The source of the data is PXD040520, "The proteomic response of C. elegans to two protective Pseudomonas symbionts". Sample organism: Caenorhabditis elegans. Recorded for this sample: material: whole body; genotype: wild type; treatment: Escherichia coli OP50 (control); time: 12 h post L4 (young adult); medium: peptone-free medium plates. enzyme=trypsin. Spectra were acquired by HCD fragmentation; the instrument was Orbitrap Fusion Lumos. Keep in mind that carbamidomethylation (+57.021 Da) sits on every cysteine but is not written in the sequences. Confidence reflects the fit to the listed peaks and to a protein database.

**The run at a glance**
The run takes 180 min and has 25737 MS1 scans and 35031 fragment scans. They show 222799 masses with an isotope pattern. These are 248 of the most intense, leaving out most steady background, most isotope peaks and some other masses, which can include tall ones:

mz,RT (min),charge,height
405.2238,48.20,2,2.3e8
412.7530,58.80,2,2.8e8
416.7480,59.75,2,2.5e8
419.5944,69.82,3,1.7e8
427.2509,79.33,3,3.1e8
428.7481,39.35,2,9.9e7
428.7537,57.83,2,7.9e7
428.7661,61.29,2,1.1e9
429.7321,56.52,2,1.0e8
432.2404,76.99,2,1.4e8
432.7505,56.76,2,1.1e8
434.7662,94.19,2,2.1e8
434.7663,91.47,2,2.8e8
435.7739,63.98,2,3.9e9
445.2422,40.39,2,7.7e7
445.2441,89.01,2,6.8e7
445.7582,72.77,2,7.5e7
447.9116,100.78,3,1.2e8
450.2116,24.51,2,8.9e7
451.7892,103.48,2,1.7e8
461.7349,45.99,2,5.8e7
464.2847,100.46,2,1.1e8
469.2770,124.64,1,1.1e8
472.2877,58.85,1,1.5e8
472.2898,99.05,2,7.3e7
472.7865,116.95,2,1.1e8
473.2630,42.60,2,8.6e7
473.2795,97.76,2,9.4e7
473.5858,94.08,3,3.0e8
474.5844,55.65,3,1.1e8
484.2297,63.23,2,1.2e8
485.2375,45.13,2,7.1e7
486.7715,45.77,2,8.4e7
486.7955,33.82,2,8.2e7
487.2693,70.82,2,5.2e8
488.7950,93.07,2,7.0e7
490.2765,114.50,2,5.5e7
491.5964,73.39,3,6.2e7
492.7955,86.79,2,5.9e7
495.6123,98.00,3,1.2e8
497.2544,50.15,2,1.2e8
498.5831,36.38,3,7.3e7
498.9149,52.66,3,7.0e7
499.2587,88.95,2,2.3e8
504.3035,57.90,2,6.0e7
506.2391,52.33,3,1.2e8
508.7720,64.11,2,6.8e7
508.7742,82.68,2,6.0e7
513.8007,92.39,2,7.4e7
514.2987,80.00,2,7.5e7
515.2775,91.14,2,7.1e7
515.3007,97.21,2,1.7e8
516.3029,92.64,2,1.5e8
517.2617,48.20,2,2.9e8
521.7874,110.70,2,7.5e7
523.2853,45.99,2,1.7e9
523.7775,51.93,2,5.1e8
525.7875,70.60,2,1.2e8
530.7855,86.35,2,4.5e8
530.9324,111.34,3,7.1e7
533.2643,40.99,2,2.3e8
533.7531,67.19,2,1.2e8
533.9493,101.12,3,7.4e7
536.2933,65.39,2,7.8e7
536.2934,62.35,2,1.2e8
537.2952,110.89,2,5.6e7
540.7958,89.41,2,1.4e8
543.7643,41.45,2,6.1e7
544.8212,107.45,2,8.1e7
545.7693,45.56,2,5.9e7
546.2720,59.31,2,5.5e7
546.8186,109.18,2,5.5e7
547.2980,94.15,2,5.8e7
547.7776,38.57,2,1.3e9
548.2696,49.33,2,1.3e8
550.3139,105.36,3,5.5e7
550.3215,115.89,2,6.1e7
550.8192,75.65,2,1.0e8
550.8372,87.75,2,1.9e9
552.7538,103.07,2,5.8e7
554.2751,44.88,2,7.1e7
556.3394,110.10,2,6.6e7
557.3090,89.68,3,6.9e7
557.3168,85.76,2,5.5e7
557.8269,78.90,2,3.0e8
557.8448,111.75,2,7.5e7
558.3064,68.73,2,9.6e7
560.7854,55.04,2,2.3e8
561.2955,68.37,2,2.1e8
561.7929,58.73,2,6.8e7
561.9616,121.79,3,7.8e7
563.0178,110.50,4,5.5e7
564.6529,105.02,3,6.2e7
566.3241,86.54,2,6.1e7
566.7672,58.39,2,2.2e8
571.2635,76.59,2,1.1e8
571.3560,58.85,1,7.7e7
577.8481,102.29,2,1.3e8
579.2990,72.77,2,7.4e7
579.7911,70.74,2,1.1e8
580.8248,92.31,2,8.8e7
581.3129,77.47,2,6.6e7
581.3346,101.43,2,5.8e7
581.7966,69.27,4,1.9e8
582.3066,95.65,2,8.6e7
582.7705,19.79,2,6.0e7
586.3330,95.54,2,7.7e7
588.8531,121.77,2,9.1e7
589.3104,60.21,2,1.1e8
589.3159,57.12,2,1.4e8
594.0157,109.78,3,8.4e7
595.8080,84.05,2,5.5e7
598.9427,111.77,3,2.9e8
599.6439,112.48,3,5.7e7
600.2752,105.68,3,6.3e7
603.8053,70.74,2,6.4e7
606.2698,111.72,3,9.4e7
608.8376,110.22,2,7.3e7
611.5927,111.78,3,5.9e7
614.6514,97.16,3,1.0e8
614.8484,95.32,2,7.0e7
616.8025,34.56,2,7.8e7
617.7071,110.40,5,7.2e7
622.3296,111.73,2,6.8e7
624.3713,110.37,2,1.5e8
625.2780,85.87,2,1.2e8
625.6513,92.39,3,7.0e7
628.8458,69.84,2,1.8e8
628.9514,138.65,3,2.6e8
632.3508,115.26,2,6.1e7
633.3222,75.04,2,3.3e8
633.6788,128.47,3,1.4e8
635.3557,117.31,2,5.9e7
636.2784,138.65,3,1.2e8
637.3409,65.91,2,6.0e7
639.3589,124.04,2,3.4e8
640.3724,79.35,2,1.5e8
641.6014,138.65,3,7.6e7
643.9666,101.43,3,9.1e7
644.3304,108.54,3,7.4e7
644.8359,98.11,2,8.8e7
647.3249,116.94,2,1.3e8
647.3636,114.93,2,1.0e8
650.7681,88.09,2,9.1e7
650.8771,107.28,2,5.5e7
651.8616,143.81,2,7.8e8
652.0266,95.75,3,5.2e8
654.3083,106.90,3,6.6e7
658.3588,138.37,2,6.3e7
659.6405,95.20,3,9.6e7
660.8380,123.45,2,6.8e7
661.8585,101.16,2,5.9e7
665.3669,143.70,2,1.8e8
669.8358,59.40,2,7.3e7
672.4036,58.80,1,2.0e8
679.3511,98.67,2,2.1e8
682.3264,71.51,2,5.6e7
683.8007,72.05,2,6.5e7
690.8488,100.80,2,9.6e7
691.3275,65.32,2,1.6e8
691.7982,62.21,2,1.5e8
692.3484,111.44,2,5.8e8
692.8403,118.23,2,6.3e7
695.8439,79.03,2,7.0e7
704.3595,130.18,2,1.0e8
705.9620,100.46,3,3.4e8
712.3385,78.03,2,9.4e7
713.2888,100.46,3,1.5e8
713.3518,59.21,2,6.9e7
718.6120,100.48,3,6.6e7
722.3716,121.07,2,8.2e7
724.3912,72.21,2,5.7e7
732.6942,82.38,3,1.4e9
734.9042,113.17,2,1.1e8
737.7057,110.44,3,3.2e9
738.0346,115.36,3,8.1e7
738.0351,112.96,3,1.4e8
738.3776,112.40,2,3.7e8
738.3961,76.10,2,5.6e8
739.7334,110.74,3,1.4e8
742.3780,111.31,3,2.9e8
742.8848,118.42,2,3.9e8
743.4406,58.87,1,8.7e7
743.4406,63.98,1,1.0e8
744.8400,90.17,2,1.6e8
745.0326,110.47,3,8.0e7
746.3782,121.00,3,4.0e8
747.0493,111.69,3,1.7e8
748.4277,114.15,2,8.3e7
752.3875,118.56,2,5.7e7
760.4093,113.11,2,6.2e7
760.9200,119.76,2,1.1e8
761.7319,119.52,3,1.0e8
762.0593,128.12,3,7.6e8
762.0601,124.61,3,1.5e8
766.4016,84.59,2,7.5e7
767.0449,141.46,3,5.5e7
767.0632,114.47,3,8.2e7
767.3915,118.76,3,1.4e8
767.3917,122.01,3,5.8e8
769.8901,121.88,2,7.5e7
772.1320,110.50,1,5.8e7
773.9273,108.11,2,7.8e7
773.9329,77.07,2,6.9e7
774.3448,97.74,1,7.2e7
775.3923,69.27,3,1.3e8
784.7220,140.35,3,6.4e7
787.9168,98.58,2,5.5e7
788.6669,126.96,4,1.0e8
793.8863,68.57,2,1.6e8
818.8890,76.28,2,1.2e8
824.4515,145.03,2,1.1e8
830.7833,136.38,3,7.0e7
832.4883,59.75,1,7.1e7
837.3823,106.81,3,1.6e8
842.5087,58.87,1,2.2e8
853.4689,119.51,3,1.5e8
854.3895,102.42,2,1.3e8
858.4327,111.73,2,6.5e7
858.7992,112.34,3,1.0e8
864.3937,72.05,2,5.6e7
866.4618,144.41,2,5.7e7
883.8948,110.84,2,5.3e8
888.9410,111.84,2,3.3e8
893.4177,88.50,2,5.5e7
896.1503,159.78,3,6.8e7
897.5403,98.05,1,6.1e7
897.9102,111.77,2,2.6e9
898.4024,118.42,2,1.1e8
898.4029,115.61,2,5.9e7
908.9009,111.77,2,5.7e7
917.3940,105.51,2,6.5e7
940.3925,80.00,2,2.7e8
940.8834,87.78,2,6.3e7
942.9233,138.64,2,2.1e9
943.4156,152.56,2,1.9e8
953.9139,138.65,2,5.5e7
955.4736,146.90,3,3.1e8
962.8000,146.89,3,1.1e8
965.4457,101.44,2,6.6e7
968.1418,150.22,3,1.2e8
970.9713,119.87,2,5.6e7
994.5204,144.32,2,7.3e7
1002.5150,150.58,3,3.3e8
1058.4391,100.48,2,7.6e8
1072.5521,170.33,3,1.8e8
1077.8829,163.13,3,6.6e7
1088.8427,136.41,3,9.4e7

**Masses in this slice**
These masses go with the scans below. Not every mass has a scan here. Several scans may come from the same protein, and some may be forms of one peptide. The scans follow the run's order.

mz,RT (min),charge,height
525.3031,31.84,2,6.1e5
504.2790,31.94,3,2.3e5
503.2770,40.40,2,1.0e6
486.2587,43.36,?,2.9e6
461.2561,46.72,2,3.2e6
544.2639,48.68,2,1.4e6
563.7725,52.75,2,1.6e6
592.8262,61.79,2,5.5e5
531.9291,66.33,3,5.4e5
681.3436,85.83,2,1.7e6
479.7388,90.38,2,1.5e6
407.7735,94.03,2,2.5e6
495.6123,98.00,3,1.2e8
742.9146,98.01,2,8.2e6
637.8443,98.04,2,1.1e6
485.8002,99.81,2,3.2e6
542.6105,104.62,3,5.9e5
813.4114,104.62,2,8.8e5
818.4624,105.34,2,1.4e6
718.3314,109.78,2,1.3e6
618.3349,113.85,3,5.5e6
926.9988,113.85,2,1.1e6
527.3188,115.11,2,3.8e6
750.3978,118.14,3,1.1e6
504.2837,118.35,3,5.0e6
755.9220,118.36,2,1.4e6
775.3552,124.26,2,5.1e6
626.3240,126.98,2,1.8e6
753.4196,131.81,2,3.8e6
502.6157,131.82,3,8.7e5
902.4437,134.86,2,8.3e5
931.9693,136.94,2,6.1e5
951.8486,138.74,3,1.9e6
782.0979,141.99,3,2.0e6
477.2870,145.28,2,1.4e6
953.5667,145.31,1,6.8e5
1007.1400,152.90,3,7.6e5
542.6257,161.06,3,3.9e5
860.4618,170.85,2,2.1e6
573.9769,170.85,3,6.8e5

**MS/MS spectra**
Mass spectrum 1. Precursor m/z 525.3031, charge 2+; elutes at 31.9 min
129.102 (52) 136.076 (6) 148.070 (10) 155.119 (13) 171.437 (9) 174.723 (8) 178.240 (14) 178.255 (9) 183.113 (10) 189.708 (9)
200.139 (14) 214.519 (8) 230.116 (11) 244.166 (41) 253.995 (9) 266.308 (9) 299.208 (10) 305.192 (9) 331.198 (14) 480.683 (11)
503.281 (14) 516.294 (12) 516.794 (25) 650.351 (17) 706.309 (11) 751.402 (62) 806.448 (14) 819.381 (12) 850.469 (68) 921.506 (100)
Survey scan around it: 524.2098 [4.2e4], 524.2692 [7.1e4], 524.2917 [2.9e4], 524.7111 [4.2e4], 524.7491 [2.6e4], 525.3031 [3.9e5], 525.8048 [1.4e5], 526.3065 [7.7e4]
Likeliest peptide: KAVTFATSPK
Conf.: firm
Ion assignments: 244.17: y2, 331.20: y3, 503.28: y5, 650.35: y6, 751.40: y7, 850.47: y8, 921.51: y9, 200.14: b2, 299.21: b3, 806.45: b8, 129.10: y1-H2O, 183.11: b2-NH3, 516.29: p-H2O^2, 516.79: p-NH3^2

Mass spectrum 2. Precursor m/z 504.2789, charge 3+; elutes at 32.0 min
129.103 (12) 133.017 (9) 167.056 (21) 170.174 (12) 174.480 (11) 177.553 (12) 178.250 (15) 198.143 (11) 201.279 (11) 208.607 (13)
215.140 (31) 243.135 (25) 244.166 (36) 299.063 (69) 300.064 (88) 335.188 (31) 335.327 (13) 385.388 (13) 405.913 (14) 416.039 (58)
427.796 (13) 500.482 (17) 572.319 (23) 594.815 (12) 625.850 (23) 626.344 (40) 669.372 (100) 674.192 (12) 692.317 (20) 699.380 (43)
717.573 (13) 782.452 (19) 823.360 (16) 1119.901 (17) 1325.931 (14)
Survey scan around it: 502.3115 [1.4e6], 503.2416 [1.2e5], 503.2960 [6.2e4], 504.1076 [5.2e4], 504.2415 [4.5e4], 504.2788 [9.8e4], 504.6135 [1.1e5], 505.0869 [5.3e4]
Likeliest peptide: IEQTEKLPGDRPK
Conf.: firm
Ion assignments: 244.17: y2, 572.32: y5, 669.37: y6, 335.19: y6^2, 782.45: y7, 699.38: y12^2, 243.14: b2, 129.10: y1-H2O, 625.85: y11-H2O^2, 626.34: y11-NH3^2, 215.14: a2

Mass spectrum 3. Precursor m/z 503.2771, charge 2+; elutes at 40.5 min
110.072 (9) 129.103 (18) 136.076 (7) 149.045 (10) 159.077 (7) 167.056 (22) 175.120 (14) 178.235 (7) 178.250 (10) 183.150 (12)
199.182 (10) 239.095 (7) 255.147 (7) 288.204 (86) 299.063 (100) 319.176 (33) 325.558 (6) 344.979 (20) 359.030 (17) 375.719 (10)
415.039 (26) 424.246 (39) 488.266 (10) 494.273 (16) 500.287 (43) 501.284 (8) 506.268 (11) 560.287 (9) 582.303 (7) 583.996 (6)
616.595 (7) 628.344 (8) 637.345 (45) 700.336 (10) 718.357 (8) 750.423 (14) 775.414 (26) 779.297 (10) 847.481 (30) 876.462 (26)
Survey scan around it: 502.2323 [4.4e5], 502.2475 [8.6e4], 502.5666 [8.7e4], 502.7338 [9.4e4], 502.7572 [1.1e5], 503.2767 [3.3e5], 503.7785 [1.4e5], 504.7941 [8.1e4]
Likeliest peptide: GTPIHPDIR
Conf.: firm
Ion assignments: 175.12: y1, 288.20: y2, 500.29: y4, 637.35: y5, 319.18: y5^2, 750.42: y6, 375.72: y6^2, 847.48: y7, 424.25: y7^2, 159.08: b2, 718.36: b7, 488.27: b5-H2O, 494.27: p-H2O^2, 560.29: internal-PIHPD, 110.07: immonium H

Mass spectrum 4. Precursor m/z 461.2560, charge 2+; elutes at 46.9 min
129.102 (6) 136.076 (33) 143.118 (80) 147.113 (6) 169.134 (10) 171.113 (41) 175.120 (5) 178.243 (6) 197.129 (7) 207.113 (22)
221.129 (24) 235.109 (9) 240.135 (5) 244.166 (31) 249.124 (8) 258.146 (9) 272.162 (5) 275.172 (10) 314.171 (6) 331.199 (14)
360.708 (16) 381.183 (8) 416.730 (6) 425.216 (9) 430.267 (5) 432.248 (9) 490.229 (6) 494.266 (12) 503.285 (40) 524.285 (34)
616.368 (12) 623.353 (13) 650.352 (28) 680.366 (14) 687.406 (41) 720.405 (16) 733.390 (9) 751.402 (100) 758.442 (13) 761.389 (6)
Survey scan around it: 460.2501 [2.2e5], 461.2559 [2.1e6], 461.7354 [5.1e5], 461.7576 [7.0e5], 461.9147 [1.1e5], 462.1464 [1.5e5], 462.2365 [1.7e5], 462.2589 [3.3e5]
Compared with scan 1, this peptide measures about 128.09 Da lighter. The peaks in common include scan 1's y2, y3, y5, y6 and y7. Moved by the same mass: that scan's b3 to 171.11 (b2 here).
Likeliest peptide: AVTFATSPK
Conf.: firm
Ion assignments: 147.11: y1, 244.17: y2, 331.20: y3, 432.25: y4, 503.29: y5, 650.35: y6, 751.40: y7, 171.11: b2, 272.16: b3, 129.10: y1-H2O, 314.17: y3-NH3, 733.39: y7-H2O, 416.73: y8-H2O^2, 143.12: a2, 221.13: internal-TF-CO, 249.12: internal-TF

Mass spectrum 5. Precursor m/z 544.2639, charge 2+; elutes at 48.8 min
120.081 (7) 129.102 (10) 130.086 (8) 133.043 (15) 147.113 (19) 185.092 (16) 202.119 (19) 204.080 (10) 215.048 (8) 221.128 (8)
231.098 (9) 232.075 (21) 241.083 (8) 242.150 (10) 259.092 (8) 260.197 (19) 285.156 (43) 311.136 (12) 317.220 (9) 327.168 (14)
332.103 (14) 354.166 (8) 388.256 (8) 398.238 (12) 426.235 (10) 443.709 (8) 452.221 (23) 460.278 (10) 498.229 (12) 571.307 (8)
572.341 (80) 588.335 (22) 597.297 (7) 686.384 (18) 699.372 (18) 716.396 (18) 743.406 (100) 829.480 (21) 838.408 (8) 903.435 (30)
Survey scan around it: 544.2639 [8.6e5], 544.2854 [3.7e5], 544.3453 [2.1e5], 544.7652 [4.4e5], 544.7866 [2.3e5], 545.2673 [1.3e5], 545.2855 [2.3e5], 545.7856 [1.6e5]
Likeliest peptide: [+42.0106]-AACGNPSAAVK
Conf.: firm
Ion assignments: 147.11: y1, 317.22: y3, 388.26: y4, 572.34: y6, 686.38: y7, 743.41: y8, 903.44: y9, 452.22: y9^2, 185.09: b2, 129.10: y1-H2O, 130.09: y1-NH3, 443.71: y9-NH3^2, 204.08: internal-AC-CO, 232.08: internal-AC, 242.15: internal-AAV, 327.17: internal-PSAA, 332.10: internal-CGN, 426.24: internal-PSAAV, 133.04: immonium C(cam)

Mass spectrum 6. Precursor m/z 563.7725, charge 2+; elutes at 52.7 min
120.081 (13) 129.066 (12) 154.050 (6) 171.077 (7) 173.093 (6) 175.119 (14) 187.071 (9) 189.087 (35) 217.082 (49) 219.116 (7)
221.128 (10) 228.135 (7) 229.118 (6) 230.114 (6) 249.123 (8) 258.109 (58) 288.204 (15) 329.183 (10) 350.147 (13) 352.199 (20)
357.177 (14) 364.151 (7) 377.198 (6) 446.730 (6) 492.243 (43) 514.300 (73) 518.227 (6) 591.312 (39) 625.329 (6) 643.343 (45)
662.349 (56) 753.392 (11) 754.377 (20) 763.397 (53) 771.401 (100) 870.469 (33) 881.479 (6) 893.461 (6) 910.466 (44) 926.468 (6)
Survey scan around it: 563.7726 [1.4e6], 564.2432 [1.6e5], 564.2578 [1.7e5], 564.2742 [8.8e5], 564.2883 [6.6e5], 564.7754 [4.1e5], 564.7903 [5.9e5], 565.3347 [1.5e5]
Likeliest peptide: SEFTAVSTER
Conf.: firm
Ion assignments: 175.12: y1, 492.24: y4, 591.31: y5, 662.35: y6, 763.40: y7, 910.47: y8, 217.08: b2, 364.15: b3, 446.73: y8-H2O^2, 518.23: b5-H2O, 189.09: a2, 173.09: internal-TA, 221.13: internal-FT-CO, 249.12: internal-FT, 120.08: immonium F

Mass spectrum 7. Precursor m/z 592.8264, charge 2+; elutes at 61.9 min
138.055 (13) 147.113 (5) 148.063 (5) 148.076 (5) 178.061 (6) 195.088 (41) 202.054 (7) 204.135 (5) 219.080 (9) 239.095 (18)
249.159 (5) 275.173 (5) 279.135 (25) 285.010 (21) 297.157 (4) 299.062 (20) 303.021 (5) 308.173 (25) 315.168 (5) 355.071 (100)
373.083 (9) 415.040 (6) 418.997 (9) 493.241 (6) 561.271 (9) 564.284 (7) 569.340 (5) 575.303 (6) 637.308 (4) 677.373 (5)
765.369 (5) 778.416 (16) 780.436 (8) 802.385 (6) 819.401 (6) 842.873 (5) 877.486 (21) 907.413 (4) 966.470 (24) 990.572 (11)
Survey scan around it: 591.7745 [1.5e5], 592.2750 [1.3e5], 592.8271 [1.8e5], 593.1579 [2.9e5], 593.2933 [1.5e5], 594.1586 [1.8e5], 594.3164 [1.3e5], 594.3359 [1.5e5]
Likeliest peptide: GHIVTIASMAGK
Conf.: fair
Close rivals: GHLVTIASMAGK (speculative)
I/L variants: identical fragment masses.
Ion assignments, taking the likeliest candidate: 147.11: y1, 204.14: y2, 275.17: y3, 493.24: y5, 564.28: y6, 677.37: y7, 778.42: y8, 877.49: y9, 990.57: y10, 195.09: b2, 308.17: b3

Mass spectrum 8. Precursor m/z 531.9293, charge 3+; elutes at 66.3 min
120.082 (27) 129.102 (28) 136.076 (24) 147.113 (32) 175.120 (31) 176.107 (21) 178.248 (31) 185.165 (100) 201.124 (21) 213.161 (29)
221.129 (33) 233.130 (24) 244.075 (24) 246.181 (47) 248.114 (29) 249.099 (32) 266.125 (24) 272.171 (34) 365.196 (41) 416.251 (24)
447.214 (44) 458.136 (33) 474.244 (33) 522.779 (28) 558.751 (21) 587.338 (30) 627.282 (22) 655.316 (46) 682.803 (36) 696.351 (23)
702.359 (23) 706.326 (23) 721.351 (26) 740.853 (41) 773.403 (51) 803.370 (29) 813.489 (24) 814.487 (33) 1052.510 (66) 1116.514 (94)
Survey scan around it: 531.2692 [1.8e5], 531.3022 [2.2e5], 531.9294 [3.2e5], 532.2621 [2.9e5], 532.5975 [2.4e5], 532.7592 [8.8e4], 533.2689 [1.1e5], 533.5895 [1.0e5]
Likeliest peptide: LVQHPNSYFM[+15.9949]DVK
Conf.: firm
Ion assignments: 147.11: y1, 246.18: y2, 655.32: y5, 1116.51: y9, 558.75: y9^2, 627.28: y10^2, 740.85: y12^2, 213.16: b2, 129.10: y1-H2O, 1052.51: y9-CH4SO, 682.80: y11-NH3^2, 185.17: a2, 365.20: internal-VQH, 120.08: immonium F, 136.08: immonium Y

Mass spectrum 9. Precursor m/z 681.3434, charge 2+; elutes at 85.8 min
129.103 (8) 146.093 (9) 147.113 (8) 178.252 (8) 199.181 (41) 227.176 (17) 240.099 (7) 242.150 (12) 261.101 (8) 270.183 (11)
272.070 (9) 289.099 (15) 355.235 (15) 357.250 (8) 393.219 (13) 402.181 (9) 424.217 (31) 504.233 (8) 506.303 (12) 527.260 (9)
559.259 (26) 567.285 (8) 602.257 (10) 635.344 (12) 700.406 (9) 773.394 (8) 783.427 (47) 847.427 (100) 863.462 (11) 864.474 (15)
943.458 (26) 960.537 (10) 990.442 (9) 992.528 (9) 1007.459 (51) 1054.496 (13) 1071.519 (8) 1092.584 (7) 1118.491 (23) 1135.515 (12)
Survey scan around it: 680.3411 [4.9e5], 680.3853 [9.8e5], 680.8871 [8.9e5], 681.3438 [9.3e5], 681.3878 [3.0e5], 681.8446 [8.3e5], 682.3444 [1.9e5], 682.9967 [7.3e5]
Likeliest peptide: LLQCPDELM[+15.9949]VK
Conf.: firm
Ion assignments: 147.11: y1, 393.22: y3, 506.30: y4, 635.34: y5, 847.43: y7, 424.22: y7^2, 1007.46: y8, 504.23: y8^2, 1135.52: y9, 227.18: b2, 355.24: b3, 129.10: y1-H2O, 783.43: y7-CH4SO, 943.46: y8-CH4SO, 1071.52: y9-CH4SO, 1118.49: y9-NH3, 559.26: y9-H2O^2, 199.18: a2, 242.15: internal-LQ, 261.10: internal-QC-CO, 289.10: internal-QC, 402.18: internal-LQC

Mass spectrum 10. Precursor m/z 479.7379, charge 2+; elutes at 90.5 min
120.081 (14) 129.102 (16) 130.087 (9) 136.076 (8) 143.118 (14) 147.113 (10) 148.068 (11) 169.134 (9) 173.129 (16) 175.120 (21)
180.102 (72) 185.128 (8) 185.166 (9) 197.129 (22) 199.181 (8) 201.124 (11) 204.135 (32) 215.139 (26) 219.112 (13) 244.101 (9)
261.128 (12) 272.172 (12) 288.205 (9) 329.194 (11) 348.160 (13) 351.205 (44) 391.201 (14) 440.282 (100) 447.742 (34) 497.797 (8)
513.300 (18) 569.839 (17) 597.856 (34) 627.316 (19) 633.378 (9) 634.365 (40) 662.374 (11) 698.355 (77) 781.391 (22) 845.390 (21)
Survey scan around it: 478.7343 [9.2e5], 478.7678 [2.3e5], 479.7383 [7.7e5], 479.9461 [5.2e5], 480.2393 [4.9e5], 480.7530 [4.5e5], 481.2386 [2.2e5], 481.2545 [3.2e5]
Likeliest peptide: LM[+15.9949]AFEFGK
Conf.: firm
Ion assignments: 147.11: y1, 204.14: y2, 351.21: y3, 627.32: y5, 698.36: y6, 845.39: y7, 261.13: b2, 129.10: y1-H2O, 130.09: y1-NH3, 781.39: y7-CH4SO, 197.13: b2-CH4SO, 447.74: p-CH4SO^2, 348.16: internal-AFE, 120.08: immonium F

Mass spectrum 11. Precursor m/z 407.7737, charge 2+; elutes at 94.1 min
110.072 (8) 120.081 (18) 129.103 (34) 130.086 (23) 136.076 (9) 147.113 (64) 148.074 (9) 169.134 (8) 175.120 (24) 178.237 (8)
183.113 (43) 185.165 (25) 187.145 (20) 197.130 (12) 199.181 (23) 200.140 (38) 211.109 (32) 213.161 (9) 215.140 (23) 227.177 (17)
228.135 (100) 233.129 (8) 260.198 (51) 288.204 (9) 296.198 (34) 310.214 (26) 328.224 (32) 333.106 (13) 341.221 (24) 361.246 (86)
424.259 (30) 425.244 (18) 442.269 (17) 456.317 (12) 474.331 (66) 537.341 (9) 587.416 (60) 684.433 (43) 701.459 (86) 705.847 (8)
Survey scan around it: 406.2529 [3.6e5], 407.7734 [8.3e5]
Likeliest peptide: LNILTIK
Conf.: firm
Ion assignments: 147.11: y1, 260.20: y2, 361.25: y3, 474.33: y4, 587.42: y5, 701.46: y6, 228.14: b2, 341.22: b3, 129.10: y1-H2O, 130.09: y1-NH3, 456.32: y4-H2O, 684.43: y6-NH3, 211.11: b2-NH3, 537.34: b5-H2O, 200.14: a2, 187.15: internal-LT-CO, 197.13: internal-LT-H2O, 199.18: internal-IL-CO, 215.14: internal-LT, 227.18: internal-IL, 310.21: internal-ILT-H2O, 328.22: internal-ILT, 442.27: internal-NILT

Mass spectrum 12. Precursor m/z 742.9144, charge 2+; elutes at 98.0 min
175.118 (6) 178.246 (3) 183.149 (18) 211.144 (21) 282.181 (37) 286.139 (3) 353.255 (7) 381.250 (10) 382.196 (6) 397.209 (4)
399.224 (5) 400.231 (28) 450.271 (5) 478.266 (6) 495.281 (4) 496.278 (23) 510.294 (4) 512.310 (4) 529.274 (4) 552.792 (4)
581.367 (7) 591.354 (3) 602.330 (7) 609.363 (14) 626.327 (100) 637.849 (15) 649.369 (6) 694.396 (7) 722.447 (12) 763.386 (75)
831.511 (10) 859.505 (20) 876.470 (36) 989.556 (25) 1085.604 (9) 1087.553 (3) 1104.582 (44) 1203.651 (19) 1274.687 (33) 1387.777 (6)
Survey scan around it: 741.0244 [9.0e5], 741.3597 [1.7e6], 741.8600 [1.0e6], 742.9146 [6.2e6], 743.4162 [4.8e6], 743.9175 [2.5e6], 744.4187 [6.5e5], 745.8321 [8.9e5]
Likeliest peptide: PLAVDLLHPEPQR
Conf.: firm
Ion assignments: 175.12: y1, 400.23: y3, 529.27: y4, 626.33: y5, 763.39: y6, 382.20: y6^2, 876.47: y7, 989.56: y8, 495.28: y8^2, 1104.58: y9, 552.79: y9^2, 1203.65: y10, 602.33: y10^2, 1274.69: y11, 637.85: y11^2, 1387.78: y12, 694.40: y12^2, 211.14: b2, 282.18: b3, 381.25: b4, 496.28: b5, 609.36: b6, 722.45: b7, 859.51: b8, 1085.60: b10, 1087.55: y9-NH3, 478.27: b5-H2O, 591.35: b6-H2O, 183.15: a2, 353.26: a4, 581.37: a6, 831.51: a8, 286.14: internal-AVD, 399.22: internal-LAVD

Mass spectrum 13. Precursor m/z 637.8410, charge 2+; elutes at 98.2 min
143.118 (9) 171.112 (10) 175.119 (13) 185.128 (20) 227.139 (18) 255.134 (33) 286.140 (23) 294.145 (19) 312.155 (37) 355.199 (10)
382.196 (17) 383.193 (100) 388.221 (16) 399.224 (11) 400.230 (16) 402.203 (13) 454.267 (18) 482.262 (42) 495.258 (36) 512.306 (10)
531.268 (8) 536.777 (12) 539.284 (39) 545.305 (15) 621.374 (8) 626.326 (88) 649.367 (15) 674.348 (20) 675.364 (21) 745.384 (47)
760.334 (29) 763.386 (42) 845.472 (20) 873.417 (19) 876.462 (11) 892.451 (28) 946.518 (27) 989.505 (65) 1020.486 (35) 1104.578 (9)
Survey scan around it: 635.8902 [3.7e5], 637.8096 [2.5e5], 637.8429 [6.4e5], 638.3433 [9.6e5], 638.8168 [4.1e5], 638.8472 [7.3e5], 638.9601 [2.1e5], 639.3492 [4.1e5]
Compared with scan 12, the neutral mass is about 210.15 Da lighter. The two peak together, so the shorter may have broken off the longer in the ion source. The peaks in common include scan 12's y1, y3, y5, y6, y6^2, y7 and y9. Shifted by that mass: that scan's b6 to 399.22 (b4 here), b7 to 512.31 (b5 here), b8 to 649.37 (b6 here).
Likeliest peptide: AVDLLHPEPQR
Conf.: good
Ion assignments: 175.12: y1, 400.23: y3, 626.33: y5, 763.39: y6, 382.20: y6^2, 876.46: y7, 1104.58: y9, 171.11: b2, 286.14: b3, 399.22: b4, 512.31: b5, 649.37: b6, 143.12: a2, 621.37: a6

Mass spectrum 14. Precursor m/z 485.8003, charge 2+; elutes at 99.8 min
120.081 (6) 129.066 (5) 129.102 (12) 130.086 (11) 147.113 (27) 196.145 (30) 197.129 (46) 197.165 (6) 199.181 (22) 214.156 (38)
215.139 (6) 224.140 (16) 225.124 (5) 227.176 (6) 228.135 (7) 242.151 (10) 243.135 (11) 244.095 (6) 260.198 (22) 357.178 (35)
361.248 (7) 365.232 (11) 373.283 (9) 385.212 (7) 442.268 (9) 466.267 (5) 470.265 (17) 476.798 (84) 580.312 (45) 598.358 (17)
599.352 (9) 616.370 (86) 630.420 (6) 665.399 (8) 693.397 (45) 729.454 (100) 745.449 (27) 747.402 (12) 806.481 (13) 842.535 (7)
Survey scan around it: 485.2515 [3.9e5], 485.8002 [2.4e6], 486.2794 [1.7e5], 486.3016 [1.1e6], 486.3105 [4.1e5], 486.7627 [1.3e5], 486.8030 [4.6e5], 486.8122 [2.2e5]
Likeliest peptide: QIIENLLK
Conf.: firm
Ion assignments: 147.11: y1, 260.20: y2, 373.28: y3, 616.37: y5, 729.45: y6, 365.23: y6^2, 842.54: y7, 242.15: b2, 129.10: y1-H2O, 130.09: y1-NH3, 598.36: y5-H2O, 224.14: b2-H2O, 225.12: b2-NH3, 466.27: b4-H2O, 580.31: b5-H2O, 693.40: b6-H2O, 806.48: b7-H2O, 214.16: a2, 476.80: p-H2O^2, 199.18: internal-II-CO, 215.14: internal-IE-CO, 227.18: internal-II, 228.14: internal-NL, 243.14: internal-IE, 244.10: internal-EN, 357.18: internal-IEN, 470.27: internal-IIEN

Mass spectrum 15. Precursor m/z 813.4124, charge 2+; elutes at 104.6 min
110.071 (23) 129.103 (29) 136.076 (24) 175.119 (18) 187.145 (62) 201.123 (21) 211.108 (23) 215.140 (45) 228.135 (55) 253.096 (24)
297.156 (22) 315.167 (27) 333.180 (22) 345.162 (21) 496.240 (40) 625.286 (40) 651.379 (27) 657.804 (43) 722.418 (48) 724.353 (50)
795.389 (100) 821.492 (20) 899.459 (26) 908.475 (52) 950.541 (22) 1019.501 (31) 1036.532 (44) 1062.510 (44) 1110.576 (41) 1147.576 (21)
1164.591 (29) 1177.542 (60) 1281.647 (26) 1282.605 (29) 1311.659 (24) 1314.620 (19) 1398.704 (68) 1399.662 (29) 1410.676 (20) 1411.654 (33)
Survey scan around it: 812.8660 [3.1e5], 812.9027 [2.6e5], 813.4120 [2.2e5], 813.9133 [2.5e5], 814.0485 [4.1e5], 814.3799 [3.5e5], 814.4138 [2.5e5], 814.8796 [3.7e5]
Likeliest peptide: VQSFQQIAVEYGEK
Conf.: firm
Ion assignments: 333.18: y3, 496.24: y4, 625.29: y5, 724.35: y6, 795.39: y7, 908.48: y8, 1036.53: y9, 1164.59: y10, 1311.66: y11, 1398.70: y12, 228.14: b2, 315.17: b3, 129.10: y1-H2O, 1019.50: y9-NH3, 211.11: b2-NH3, 297.16: b3-H2O, 136.08: immonium Y

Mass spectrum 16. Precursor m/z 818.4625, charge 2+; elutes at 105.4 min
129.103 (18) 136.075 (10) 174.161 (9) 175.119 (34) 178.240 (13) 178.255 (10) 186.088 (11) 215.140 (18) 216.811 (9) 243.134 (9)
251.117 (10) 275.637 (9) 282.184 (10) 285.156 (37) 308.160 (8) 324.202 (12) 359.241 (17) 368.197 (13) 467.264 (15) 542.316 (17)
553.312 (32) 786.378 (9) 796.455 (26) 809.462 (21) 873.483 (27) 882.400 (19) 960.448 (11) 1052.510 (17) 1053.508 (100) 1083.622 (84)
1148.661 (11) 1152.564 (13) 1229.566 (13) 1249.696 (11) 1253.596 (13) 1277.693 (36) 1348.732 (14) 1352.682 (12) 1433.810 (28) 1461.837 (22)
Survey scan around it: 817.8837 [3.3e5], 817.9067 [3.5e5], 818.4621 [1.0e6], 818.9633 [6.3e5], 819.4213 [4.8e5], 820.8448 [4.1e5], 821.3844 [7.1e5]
Likeliest peptide: [-17.0265]-QTLARPIGQTVEAIR
Conf.: good
Ion assignments: 175.12: y1, 359.24: y3, 873.48: y8, 1083.62: y10, 542.32: y10^2, 553.31: b5, 1277.69: b12, 1348.73: b13, 308.16: b3-H2O, 1249.70: a12, 809.46: p-H2O^2

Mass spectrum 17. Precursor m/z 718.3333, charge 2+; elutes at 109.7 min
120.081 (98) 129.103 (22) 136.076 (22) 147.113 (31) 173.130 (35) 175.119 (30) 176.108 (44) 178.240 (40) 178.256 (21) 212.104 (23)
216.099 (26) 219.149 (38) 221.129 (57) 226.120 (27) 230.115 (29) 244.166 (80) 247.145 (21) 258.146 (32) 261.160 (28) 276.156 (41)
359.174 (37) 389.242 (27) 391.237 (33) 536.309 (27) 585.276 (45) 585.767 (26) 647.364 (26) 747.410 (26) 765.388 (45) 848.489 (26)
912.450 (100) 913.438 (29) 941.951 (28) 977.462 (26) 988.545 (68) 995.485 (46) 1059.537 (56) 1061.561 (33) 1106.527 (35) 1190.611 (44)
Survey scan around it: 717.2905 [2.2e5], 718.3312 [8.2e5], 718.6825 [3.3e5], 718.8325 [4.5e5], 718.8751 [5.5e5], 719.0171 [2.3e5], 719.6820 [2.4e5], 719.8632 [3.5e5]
Likeliest peptide: FTQM[+15.9949]FNDFLEK
Conf.: good
Ion assignments: 147.11: y1, 276.16: y2, 389.24: y3, 536.31: y4, 765.39: y6, 912.45: y7, 129.10: y1-H2O, 258.15: y2-H2O, 995.49: y8-CH4SO, 585.28: y9-H2O^2, 585.77: y9-NH3^2, 359.17: b3-H2O, 221.13: a2, 120.08: immonium F

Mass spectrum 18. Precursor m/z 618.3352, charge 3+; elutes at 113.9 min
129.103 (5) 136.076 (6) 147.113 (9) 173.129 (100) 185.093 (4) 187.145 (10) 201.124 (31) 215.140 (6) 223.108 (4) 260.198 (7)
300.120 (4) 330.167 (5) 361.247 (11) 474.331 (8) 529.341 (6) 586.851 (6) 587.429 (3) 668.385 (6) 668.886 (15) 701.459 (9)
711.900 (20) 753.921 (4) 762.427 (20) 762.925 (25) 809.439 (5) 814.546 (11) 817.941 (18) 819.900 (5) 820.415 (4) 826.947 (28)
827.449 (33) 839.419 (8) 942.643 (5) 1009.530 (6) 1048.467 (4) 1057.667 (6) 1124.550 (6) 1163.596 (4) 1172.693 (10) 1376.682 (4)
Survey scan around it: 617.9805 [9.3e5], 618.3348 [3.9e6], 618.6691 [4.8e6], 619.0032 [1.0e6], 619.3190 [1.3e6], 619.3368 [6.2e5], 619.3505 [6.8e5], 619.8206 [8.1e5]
Compared with scan 11, this peptide measures about 1038.45 Da heavier. Recurring here: that scan's y1, y2, y3, y4 and y6.
Likeliest peptide: SLETSYDDKLNILTIK
Conf.: firm
Ion assignments: 147.11: y1, 260.20: y2, 361.25: y3, 474.33: y4, 701.46: y6, 814.55: y7, 942.64: y8, 1057.67: y9, 529.34: y9^2, 1172.69: y10, 586.85: y10^2, 668.39: y11^2, 711.90: y12^2, 762.43: y13^2, 826.95: y14^2, 201.12: b2, 330.17: b3, 129.10: y1-H2O, 753.92: y13-NH3^2, 817.94: y14-H2O^2, 173.13: a2, 187.15: internal-LT-CO, 215.14: internal-LT, 136.08: immonium Y, 762.93: y13^2 13C, 827.45: y14^2 13C

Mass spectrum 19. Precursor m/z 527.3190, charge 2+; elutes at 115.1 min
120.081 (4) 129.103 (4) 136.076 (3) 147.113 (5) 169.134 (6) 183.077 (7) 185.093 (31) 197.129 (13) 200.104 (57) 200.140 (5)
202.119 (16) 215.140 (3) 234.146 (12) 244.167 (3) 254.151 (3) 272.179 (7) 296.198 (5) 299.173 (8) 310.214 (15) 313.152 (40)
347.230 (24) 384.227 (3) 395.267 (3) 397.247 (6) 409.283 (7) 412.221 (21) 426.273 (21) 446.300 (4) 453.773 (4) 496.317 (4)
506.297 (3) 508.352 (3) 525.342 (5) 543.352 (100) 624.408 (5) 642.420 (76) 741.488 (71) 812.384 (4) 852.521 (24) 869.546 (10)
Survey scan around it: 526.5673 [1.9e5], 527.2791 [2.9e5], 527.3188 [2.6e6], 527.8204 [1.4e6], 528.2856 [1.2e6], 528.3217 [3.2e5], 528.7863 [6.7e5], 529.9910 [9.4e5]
Likeliest peptide: [+42.0106]-AAQVVPVLSK
Conf.: firm
Ion assignments: 147.11: y1, 234.15: y2, 347.23: y3, 446.30: y4, 543.35: y5, 272.18: y5^2, 642.42: y6, 741.49: y7, 869.55: y8, 185.09: b2, 313.15: b3, 412.22: b4, 129.10: y1-H2O, 525.34: y5-H2O, 624.41: y6-H2O, 852.52: y8-NH3, 426.27: y8-H2O^2, 384.23: a4, 169.13: internal-VP-CO, 197.13: internal-VP, 200.10: internal-AQ, 296.20: internal-VVP, 299.17: internal-AQV, 310.21: internal-PVL, 395.27: internal-VVPV, 397.25: internal-PVLS, 409.28: internal-VPVL

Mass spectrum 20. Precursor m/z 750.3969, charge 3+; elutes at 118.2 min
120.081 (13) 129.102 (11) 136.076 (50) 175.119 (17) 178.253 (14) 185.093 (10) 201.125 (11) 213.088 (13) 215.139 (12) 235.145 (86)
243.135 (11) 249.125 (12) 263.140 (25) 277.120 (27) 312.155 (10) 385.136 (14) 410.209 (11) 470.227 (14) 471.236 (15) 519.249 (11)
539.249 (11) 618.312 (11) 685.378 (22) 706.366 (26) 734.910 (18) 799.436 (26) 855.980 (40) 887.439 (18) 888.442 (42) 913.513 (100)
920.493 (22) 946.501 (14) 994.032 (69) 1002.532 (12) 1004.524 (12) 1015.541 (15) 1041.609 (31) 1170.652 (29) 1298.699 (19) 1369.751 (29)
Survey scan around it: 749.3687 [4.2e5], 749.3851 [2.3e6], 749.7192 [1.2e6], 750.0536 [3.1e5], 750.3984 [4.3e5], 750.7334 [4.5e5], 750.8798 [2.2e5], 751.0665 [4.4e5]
Likeliest peptide: YVFEIEVAQEKPVNLDTVR
Conf.: firm
Ion assignments: 175.12: y1, 913.51: y8, 1041.61: y9, 1170.65: y10, 1298.70: y11, 1369.75: y12, 685.38: y12^2, 734.91: y13^2, 799.44: y14^2, 855.98: y15^2, 920.49: y16^2, 994.03: y17^2, 263.14: b2, 410.21: b3, 539.25: b4, 235.15: a2, 201.13: internal-TV, 215.14: internal-EI-CO, 243.14: internal-EI, 249.13: internal-FE-CO, 277.12: internal-FE, 519.25: internal-FEIE, 120.08: immonium F, 136.08: immonium Y

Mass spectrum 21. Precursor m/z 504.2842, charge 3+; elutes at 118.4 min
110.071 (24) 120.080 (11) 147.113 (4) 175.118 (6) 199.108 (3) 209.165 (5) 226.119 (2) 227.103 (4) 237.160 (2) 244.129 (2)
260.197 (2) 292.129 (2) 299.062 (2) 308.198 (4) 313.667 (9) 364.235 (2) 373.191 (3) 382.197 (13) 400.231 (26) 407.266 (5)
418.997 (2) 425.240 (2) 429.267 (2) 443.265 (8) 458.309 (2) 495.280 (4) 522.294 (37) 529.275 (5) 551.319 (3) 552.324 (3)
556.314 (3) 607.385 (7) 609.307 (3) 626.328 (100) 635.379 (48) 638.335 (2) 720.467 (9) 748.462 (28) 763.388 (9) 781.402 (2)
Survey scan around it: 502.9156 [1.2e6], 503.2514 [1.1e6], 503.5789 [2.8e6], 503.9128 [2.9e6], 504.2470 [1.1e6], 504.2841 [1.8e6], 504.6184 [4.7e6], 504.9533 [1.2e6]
Compared with scan 12, the neutral mass is about 26.02 Da heavier. The peaks in common include that scan's y1, y3, y4, y5, y6, y6^2 and y8^2. Shifted by that mass: scan 12's b2 to 237.16, b3 to 308.20, b4 to 407.27, b5 to 522.29, b6 to 635.38.
Likeliest peptide: [+26.0157]-PLAVDLLHPEPQR
Conf.: good
Ion assignments: 175.12: y1, 400.23: y3, 529.28: y4, 626.33: y5, 313.67: y5^2, 763.39: y6, 382.20: y6^2, 495.28: y8^2, 237.16: b2, 308.20: b3, 407.27: b4, 522.29: b5, 635.38: b6, 748.46: b7, 443.27: b8^2, 556.31: b10^2, 609.31: y5-NH3, 373.19: y6-H2O^2, 209.17: a2, 607.39: a6, 720.47: a7, 199.11: internal-PE-CO, 226.12: internal-PQ, 227.10: internal-PE, 364.24: internal-LLH, 110.07: immonium H

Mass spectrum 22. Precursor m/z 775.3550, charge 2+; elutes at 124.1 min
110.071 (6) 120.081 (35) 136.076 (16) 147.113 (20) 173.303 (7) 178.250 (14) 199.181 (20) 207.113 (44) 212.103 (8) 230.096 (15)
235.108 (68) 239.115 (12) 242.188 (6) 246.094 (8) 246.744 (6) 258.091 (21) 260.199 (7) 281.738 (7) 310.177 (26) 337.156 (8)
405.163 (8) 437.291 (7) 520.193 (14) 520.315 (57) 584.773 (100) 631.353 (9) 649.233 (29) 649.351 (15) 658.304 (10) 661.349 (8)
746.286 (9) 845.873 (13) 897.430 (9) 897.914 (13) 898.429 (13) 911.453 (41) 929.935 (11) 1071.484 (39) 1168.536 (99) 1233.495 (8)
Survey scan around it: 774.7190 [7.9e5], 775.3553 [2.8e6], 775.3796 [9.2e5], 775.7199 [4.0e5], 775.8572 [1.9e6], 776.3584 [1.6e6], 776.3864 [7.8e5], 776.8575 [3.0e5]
Likeliest peptide: YAFPCFDEPIYK
Conf.: firm
Ion assignments: 147.11: y1, 310.18: y2, 520.32: y4, 649.35: y5, 911.45: y7, 1071.48: y8, 1168.54: y9, 584.77: y9^2, 658.30: y10^2, 235.11: b2, 631.35: y5-H2O, 207.11: a2, 230.10: internal-PC-CO, 258.09: internal-PC, 405.16: internal-FPC, 649.23: internal-PCFDE, 746.29: internal-PCFDEP, 120.08: immonium F, 136.08: immonium Y

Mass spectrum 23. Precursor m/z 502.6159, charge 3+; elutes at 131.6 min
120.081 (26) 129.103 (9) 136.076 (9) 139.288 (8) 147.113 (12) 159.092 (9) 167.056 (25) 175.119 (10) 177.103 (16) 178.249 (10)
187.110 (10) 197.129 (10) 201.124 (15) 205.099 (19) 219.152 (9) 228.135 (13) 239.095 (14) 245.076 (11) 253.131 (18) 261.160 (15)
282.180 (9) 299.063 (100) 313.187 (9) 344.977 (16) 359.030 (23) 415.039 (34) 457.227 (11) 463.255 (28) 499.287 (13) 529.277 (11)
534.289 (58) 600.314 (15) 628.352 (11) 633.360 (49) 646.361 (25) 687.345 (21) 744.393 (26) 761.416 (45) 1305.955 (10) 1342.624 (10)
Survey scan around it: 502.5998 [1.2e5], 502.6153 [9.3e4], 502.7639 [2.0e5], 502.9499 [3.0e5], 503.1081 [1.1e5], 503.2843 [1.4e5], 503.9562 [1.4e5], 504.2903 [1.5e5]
Likeliest peptide: VSIAQFVQVAASSAK
Conf.: firm
Ion assignments: 147.11: y1, 463.26: y5, 534.29: y6, 633.36: y7, 761.42: y8, 187.11: b2, 499.29: b5, 646.36: b6, 129.10: y1-H2O, 201.12: y2-NH3, 744.39: y8-NH3, 282.18: b3-H2O, 628.35: b6-H2O, 228.14: internal-VQ, 313.19: internal-IAQ, 120.08: immonium F

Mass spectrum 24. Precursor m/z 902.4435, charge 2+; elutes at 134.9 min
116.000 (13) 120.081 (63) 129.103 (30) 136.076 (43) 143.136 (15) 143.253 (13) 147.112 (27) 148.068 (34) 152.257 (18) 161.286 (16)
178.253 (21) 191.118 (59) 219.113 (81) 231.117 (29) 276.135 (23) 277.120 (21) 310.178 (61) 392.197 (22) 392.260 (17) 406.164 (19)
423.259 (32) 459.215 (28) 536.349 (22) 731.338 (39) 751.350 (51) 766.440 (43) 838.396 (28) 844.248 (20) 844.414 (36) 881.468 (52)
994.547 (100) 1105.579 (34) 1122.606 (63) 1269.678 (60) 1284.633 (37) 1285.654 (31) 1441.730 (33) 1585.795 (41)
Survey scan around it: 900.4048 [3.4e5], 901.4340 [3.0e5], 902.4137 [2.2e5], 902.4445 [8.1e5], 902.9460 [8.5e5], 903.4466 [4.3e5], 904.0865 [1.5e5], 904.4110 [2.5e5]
Likeliest peptide: FAGSGDFQLDTELLYK
Conf.: firm
Ion assignments: 147.11: y1, 310.18: y2, 423.26: y3, 536.35: y4, 766.44: y6, 881.47: y7, 994.55: y8, 1122.61: y9, 1269.68: y10, 1441.73: y12, 1585.80: y14, 219.11: b2, 276.14: b3, 129.10: y1-H2O, 1105.58: y9-NH3, 191.12: a2, 120.08: immonium F, 136.08: immonium Y

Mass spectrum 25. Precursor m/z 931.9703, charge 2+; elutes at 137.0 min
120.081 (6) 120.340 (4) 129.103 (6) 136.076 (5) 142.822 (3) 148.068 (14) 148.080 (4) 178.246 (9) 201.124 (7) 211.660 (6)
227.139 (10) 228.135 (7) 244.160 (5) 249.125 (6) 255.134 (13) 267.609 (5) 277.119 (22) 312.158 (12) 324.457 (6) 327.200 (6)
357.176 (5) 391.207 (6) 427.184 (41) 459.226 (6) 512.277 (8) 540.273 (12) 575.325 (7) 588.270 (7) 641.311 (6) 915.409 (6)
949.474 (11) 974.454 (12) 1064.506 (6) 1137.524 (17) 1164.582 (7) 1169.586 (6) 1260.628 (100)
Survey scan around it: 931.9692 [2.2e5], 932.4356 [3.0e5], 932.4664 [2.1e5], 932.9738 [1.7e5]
Likeliest peptide: FELNVPVDSIELCATR
Conf.: good
Ion assignments: 949.47: y8, 1064.51: y9, 1260.63: y11, 277.12: b2, 249.13: a2, 312.16: internal-PVD, 327.20: internal-LNV, 357.18: internal-ELN, 641.31: internal-PVDSIE, 120.08: immonium F

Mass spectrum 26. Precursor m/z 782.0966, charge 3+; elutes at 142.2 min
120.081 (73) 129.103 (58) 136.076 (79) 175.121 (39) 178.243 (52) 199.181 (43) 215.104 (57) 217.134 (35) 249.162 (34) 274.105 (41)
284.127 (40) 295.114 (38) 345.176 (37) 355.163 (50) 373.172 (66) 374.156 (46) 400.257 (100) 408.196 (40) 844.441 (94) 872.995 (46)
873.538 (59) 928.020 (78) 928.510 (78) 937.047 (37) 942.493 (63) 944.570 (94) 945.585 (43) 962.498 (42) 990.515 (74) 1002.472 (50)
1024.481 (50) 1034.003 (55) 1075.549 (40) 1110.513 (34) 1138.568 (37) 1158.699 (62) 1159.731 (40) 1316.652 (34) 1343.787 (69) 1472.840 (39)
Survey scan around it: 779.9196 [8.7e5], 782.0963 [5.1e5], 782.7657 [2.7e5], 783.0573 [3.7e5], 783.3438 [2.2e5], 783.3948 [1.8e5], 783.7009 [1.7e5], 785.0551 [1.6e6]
Likeliest peptide: no peptide assigned

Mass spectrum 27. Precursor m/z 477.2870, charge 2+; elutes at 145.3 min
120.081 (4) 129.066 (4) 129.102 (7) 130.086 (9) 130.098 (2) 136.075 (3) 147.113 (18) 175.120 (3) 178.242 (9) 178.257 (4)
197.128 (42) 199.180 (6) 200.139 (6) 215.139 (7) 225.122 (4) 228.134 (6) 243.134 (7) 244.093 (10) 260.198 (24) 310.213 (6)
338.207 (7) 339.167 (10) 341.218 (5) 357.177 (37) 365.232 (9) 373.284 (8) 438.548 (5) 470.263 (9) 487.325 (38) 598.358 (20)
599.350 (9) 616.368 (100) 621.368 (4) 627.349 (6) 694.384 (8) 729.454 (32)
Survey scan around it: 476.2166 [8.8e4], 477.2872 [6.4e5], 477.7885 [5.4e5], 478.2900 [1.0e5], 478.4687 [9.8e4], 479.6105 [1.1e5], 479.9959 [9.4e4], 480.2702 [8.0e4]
Compared with scan 14, this peptide measures about 17.03 Da lighter. Recurring here: that scan's y1, y2, y3, y5, y6 and y6^2. Shifted by that mass: scan 14's b2 to 225.12.
Likeliest peptide: [-17.0265]-QIIENLLK
Conf.: firm
Ion assignments: 147.11: y1, 260.20: y2, 373.28: y3, 487.33: y4, 616.37: y5, 729.45: y6, 365.23: y6^2, 225.12: b2, 338.21: b3, 694.38: b6, 129.10: y1-H2O, 130.09: y1-NH3, 598.36: y5-H2O, 599.35: y5-NH3, 197.13: a2, 310.21: a3, 200.14: internal-NL-CO, 215.14: internal-IE-CO, 228.13: internal-NL, 243.13: internal-IE, 244.09: internal-EN, 339.17: internal-IEN-H2O, 341.22: internal-NLL, 357.18: internal-IEN, 470.26: internal-IIEN

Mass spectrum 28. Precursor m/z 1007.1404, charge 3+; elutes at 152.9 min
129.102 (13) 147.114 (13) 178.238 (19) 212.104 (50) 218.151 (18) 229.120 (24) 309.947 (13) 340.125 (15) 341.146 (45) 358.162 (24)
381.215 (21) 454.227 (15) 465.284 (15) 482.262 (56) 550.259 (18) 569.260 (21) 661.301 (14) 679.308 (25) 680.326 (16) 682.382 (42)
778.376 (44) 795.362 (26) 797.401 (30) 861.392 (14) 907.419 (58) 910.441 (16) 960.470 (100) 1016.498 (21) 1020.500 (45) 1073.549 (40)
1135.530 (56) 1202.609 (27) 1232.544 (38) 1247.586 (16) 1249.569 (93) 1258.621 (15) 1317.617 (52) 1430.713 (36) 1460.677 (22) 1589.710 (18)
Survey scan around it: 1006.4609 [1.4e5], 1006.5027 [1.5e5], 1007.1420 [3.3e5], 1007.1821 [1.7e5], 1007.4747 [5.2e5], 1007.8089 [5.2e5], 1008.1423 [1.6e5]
Likeliest peptide: N[+0.9840]SHPIEVEIDNPNELDEIYDSITYAK
Conf.: good
Ion assignments: 147.11: y1, 218.15: y2, 381.22: y3, 482.26: y4, 682.38: y6, 797.40: y7, 960.47: y8, 1073.55: y9, 1202.61: y10, 1317.62: y11, 1430.71: y12, 340.13: b3, 550.26: b5, 679.31: b6, 778.38: b7, 907.42: b8, 1020.50: b9, 1135.53: b10, 1249.57: b11, 1460.68: b13, 1589.71: b14, 795.36: b14^2, 129.10: y1-H2O, 661.30: b6-H2O, 1232.54: b11-NH3, 212.10: internal-NP, 229.12: internal-EV, 341.15: internal-PNE, 358.16: internal-EVE, 569.26: internal-PNELD

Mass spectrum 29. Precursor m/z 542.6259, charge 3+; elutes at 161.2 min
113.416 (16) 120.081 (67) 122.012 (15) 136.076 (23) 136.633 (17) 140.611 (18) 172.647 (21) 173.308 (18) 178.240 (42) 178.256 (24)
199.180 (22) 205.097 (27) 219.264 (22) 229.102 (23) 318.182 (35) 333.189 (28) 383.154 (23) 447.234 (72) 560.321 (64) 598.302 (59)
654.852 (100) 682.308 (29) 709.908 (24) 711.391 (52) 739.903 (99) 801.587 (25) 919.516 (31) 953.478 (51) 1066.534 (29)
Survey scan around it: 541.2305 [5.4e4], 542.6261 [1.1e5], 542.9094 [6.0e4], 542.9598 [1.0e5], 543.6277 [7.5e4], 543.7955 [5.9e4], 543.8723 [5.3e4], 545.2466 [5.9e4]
Likeliest peptide: FGLINDLSALLNTGR with a sodium ion in place of a proton (+21.982 Da) (unlocalised)
Conf.: good
Ion assignments: 333.19: y3, 447.23: y4, 560.32: y5, 598.30: y11^2, 654.85: y12^2, 711.39: y13^2, 739.90: y14^2, 205.10: b2, 318.18: b3, 682.31: b6, 953.48: b9, 1066.53: b10, 120.08: immonium F

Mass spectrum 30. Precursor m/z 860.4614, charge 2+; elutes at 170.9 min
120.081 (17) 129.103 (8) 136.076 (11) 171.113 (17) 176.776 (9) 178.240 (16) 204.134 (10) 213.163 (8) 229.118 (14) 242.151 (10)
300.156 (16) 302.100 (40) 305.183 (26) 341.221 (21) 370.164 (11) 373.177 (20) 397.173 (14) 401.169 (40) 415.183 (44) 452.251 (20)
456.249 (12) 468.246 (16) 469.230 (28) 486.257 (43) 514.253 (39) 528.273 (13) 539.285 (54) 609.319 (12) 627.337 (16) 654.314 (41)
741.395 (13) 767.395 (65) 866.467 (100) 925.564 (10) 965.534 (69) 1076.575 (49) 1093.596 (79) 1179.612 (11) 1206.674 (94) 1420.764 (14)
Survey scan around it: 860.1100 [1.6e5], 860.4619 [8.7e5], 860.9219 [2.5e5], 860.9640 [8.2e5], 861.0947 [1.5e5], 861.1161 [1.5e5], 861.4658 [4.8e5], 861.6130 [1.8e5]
Likeliest peptide: IGEDVLQVVIDSFTGK
Conf.: firm
Ion assignments: 204.13: y2, 305.18: y3, 452.25: y4, 539.29: y5, 654.31: y6, 767.40: y7, 866.47: y8, 965.53: y9, 1093.60: y10, 1206.67: y11, 1420.76: y13, 171.11: b2, 300.16: b3, 415.18: b4, 514.25: b5, 627.34: b6, 129.10: y1-H2O, 1076.58: y10-NH3, 397.17: b4-H2O, 609.32: b6-H2O, 486.26: a5, 213.16: internal-VL, 229.12: internal-ID, 242.15: internal-LQ, 302.10: internal-GED, 341.22: internal-VLQ, 401.17: internal-GEDV, 456.25: internal-DVLQ, 120.08: immonium F

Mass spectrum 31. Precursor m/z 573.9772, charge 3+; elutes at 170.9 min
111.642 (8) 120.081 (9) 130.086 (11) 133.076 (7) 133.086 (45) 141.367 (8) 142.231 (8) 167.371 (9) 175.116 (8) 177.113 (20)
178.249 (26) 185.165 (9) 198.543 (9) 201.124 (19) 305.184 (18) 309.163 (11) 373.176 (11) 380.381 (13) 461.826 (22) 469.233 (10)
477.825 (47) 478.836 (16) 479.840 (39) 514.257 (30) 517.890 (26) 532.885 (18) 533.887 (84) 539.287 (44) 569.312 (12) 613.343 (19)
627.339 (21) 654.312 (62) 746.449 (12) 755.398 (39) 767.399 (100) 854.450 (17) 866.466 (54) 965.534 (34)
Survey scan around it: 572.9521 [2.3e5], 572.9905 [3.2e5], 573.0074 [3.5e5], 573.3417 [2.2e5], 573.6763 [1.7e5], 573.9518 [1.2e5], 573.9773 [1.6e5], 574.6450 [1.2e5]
The same neutral mass as scan 30, in a different charge state and at about the same time. The peaks in common include scan 30's b5, b6, y3, y5, y6, y7, y8 and y9.
Likeliest peptide: IGEDVLQVVIDSFTGK
Conf.: firm
Ion assignments: 305.18: y3, 539.29: y5, 654.31: y6, 767.40: y7, 866.47: y8, 965.53: y9, 514.26: b5, 627.34: b6, 755.40: b7, 130.09: y1-NH3, 120.08: immonium F

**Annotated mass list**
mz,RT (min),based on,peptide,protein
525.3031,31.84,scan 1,KAVTFATSPK,pam-1
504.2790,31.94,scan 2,IEQTEKLPGDRPK,cyn-5
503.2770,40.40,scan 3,GTPIHPDIR,pam-1
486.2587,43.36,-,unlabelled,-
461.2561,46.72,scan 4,AVTFATSPK,pam-1
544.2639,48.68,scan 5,[+42.0106]-AACGNPSAAVK,pam-1
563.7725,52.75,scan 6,SEFTAVSTER,dad-1
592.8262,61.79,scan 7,GHIVTIASMAGK (I or L uncertain),dhs-3
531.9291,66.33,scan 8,LVQHPNSYFM[+15.9949]DVK,rps-27
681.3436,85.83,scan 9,LLQCPDELM[+15.9949]VK,dhs-3
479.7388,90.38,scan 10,LM[+15.9949]AFEFGK,dhs-3
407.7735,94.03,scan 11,LNILTIK,pam-1
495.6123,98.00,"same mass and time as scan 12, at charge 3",PLAVDLLHPEPQR,rps-27
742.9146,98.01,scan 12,PLAVDLLHPEPQR,rps-27
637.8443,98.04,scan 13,AVDLLHPEPQR,rps-27
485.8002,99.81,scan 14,QIIENLLK,pam-1
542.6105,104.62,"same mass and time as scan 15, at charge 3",VQSFQQIAVEYGEK,uggt-1
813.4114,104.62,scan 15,VQSFQQIAVEYGEK,uggt-1
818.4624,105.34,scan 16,[-17.0265]-QTLARPIGQTVEAIR,pam-1
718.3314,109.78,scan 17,FTQM[+15.9949]FNDFLEK,pam-1
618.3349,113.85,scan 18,SLETSYDDKLNILTIK,pam-1
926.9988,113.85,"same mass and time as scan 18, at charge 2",SLETSYDDKLNILTIK,pam-1
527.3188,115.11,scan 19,[+42.0106]-AAQVVPVLSK,dad-1
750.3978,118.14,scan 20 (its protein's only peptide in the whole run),YVFEIEVAQEKPVNLDTVR,rpn-12 (rests on one peptide)
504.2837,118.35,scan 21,[+26.0157]-PLAVDLLHPEPQR,rps-27
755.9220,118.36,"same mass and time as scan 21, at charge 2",[+26.0157]-PLAVDLLHPEPQR,rps-27
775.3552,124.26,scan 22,YAFPCFDEPIYK,pam-1
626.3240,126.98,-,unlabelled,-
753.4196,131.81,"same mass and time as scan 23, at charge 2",VSIAQFVQVAASSAK,pam-1
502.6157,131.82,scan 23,VSIAQFVQVAASSAK,pam-1
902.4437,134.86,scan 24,FAGSGDFQLDTELLYK,Xaa-Pro dipeptidase (O44995)
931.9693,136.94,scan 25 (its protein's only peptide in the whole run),FELNVPVDSIELCATR,srap-1 (rests on one peptide)
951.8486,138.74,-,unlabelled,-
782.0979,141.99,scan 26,unlabelled,-
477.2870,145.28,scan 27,[-17.0265]-QIIENLLK,pam-1
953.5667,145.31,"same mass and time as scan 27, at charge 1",[-17.0265]-QIIENLLK,pam-1
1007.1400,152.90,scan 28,N[+0.9840]SHPIEVEIDNPNELDEIYDSITYAK,pam-1
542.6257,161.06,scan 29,"FGLINDLSALLNTGR plus a sodium ion in place of a proton (+21.982 Da), site not determined",pam-1
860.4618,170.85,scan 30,IGEDVLQVVIDSFTGK,uggt-1
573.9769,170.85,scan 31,IGEDVLQVVIDSFTGK,uggt-1

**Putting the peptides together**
- Scans 1, 3, 4, 5, 11, 14, 16, 17, 18, 22, 23, 27, 28 and 29: 13 peptides of Puromycin-sensitive aminopeptidase (pam-1, Q4TT88). These scans cover residues 66-76, 143-158, 212-223, 256-265, 440-465, 640-669, 751-770, 912-926 and 937-944 of its 948 residues.
- Scans 6 and 19: 2 peptides of Dolichyl-diphosphooligosaccharide--protein glycosyltransferase subunit dad-1 (dad-1, P52872). These scans cover residues 2-11 and 83-92 of its 113 residues.
- Scans 7, 9 and 10: 3 peptides of Protein dhs-3 (dhs-3, A5JYX5). These scans cover residues 56-63, 134-144 and 170-181 of its 309 residues.
- Scans 8, 12, 13 and 21: 3 peptides of Small ribosomal subunit protein eS27 (rps-27, Q9TXP0). These scans cover residues 2-14 and 24-36 of its 83 residues.
- Scans 15, 30 and 31: 2 peptides of UDP-Glucose Glycoprotein glucosylTransferase (uggt-1, Q9GPA0). These scans cover residues 110-123 and 1144-1159 of its 1493 residues.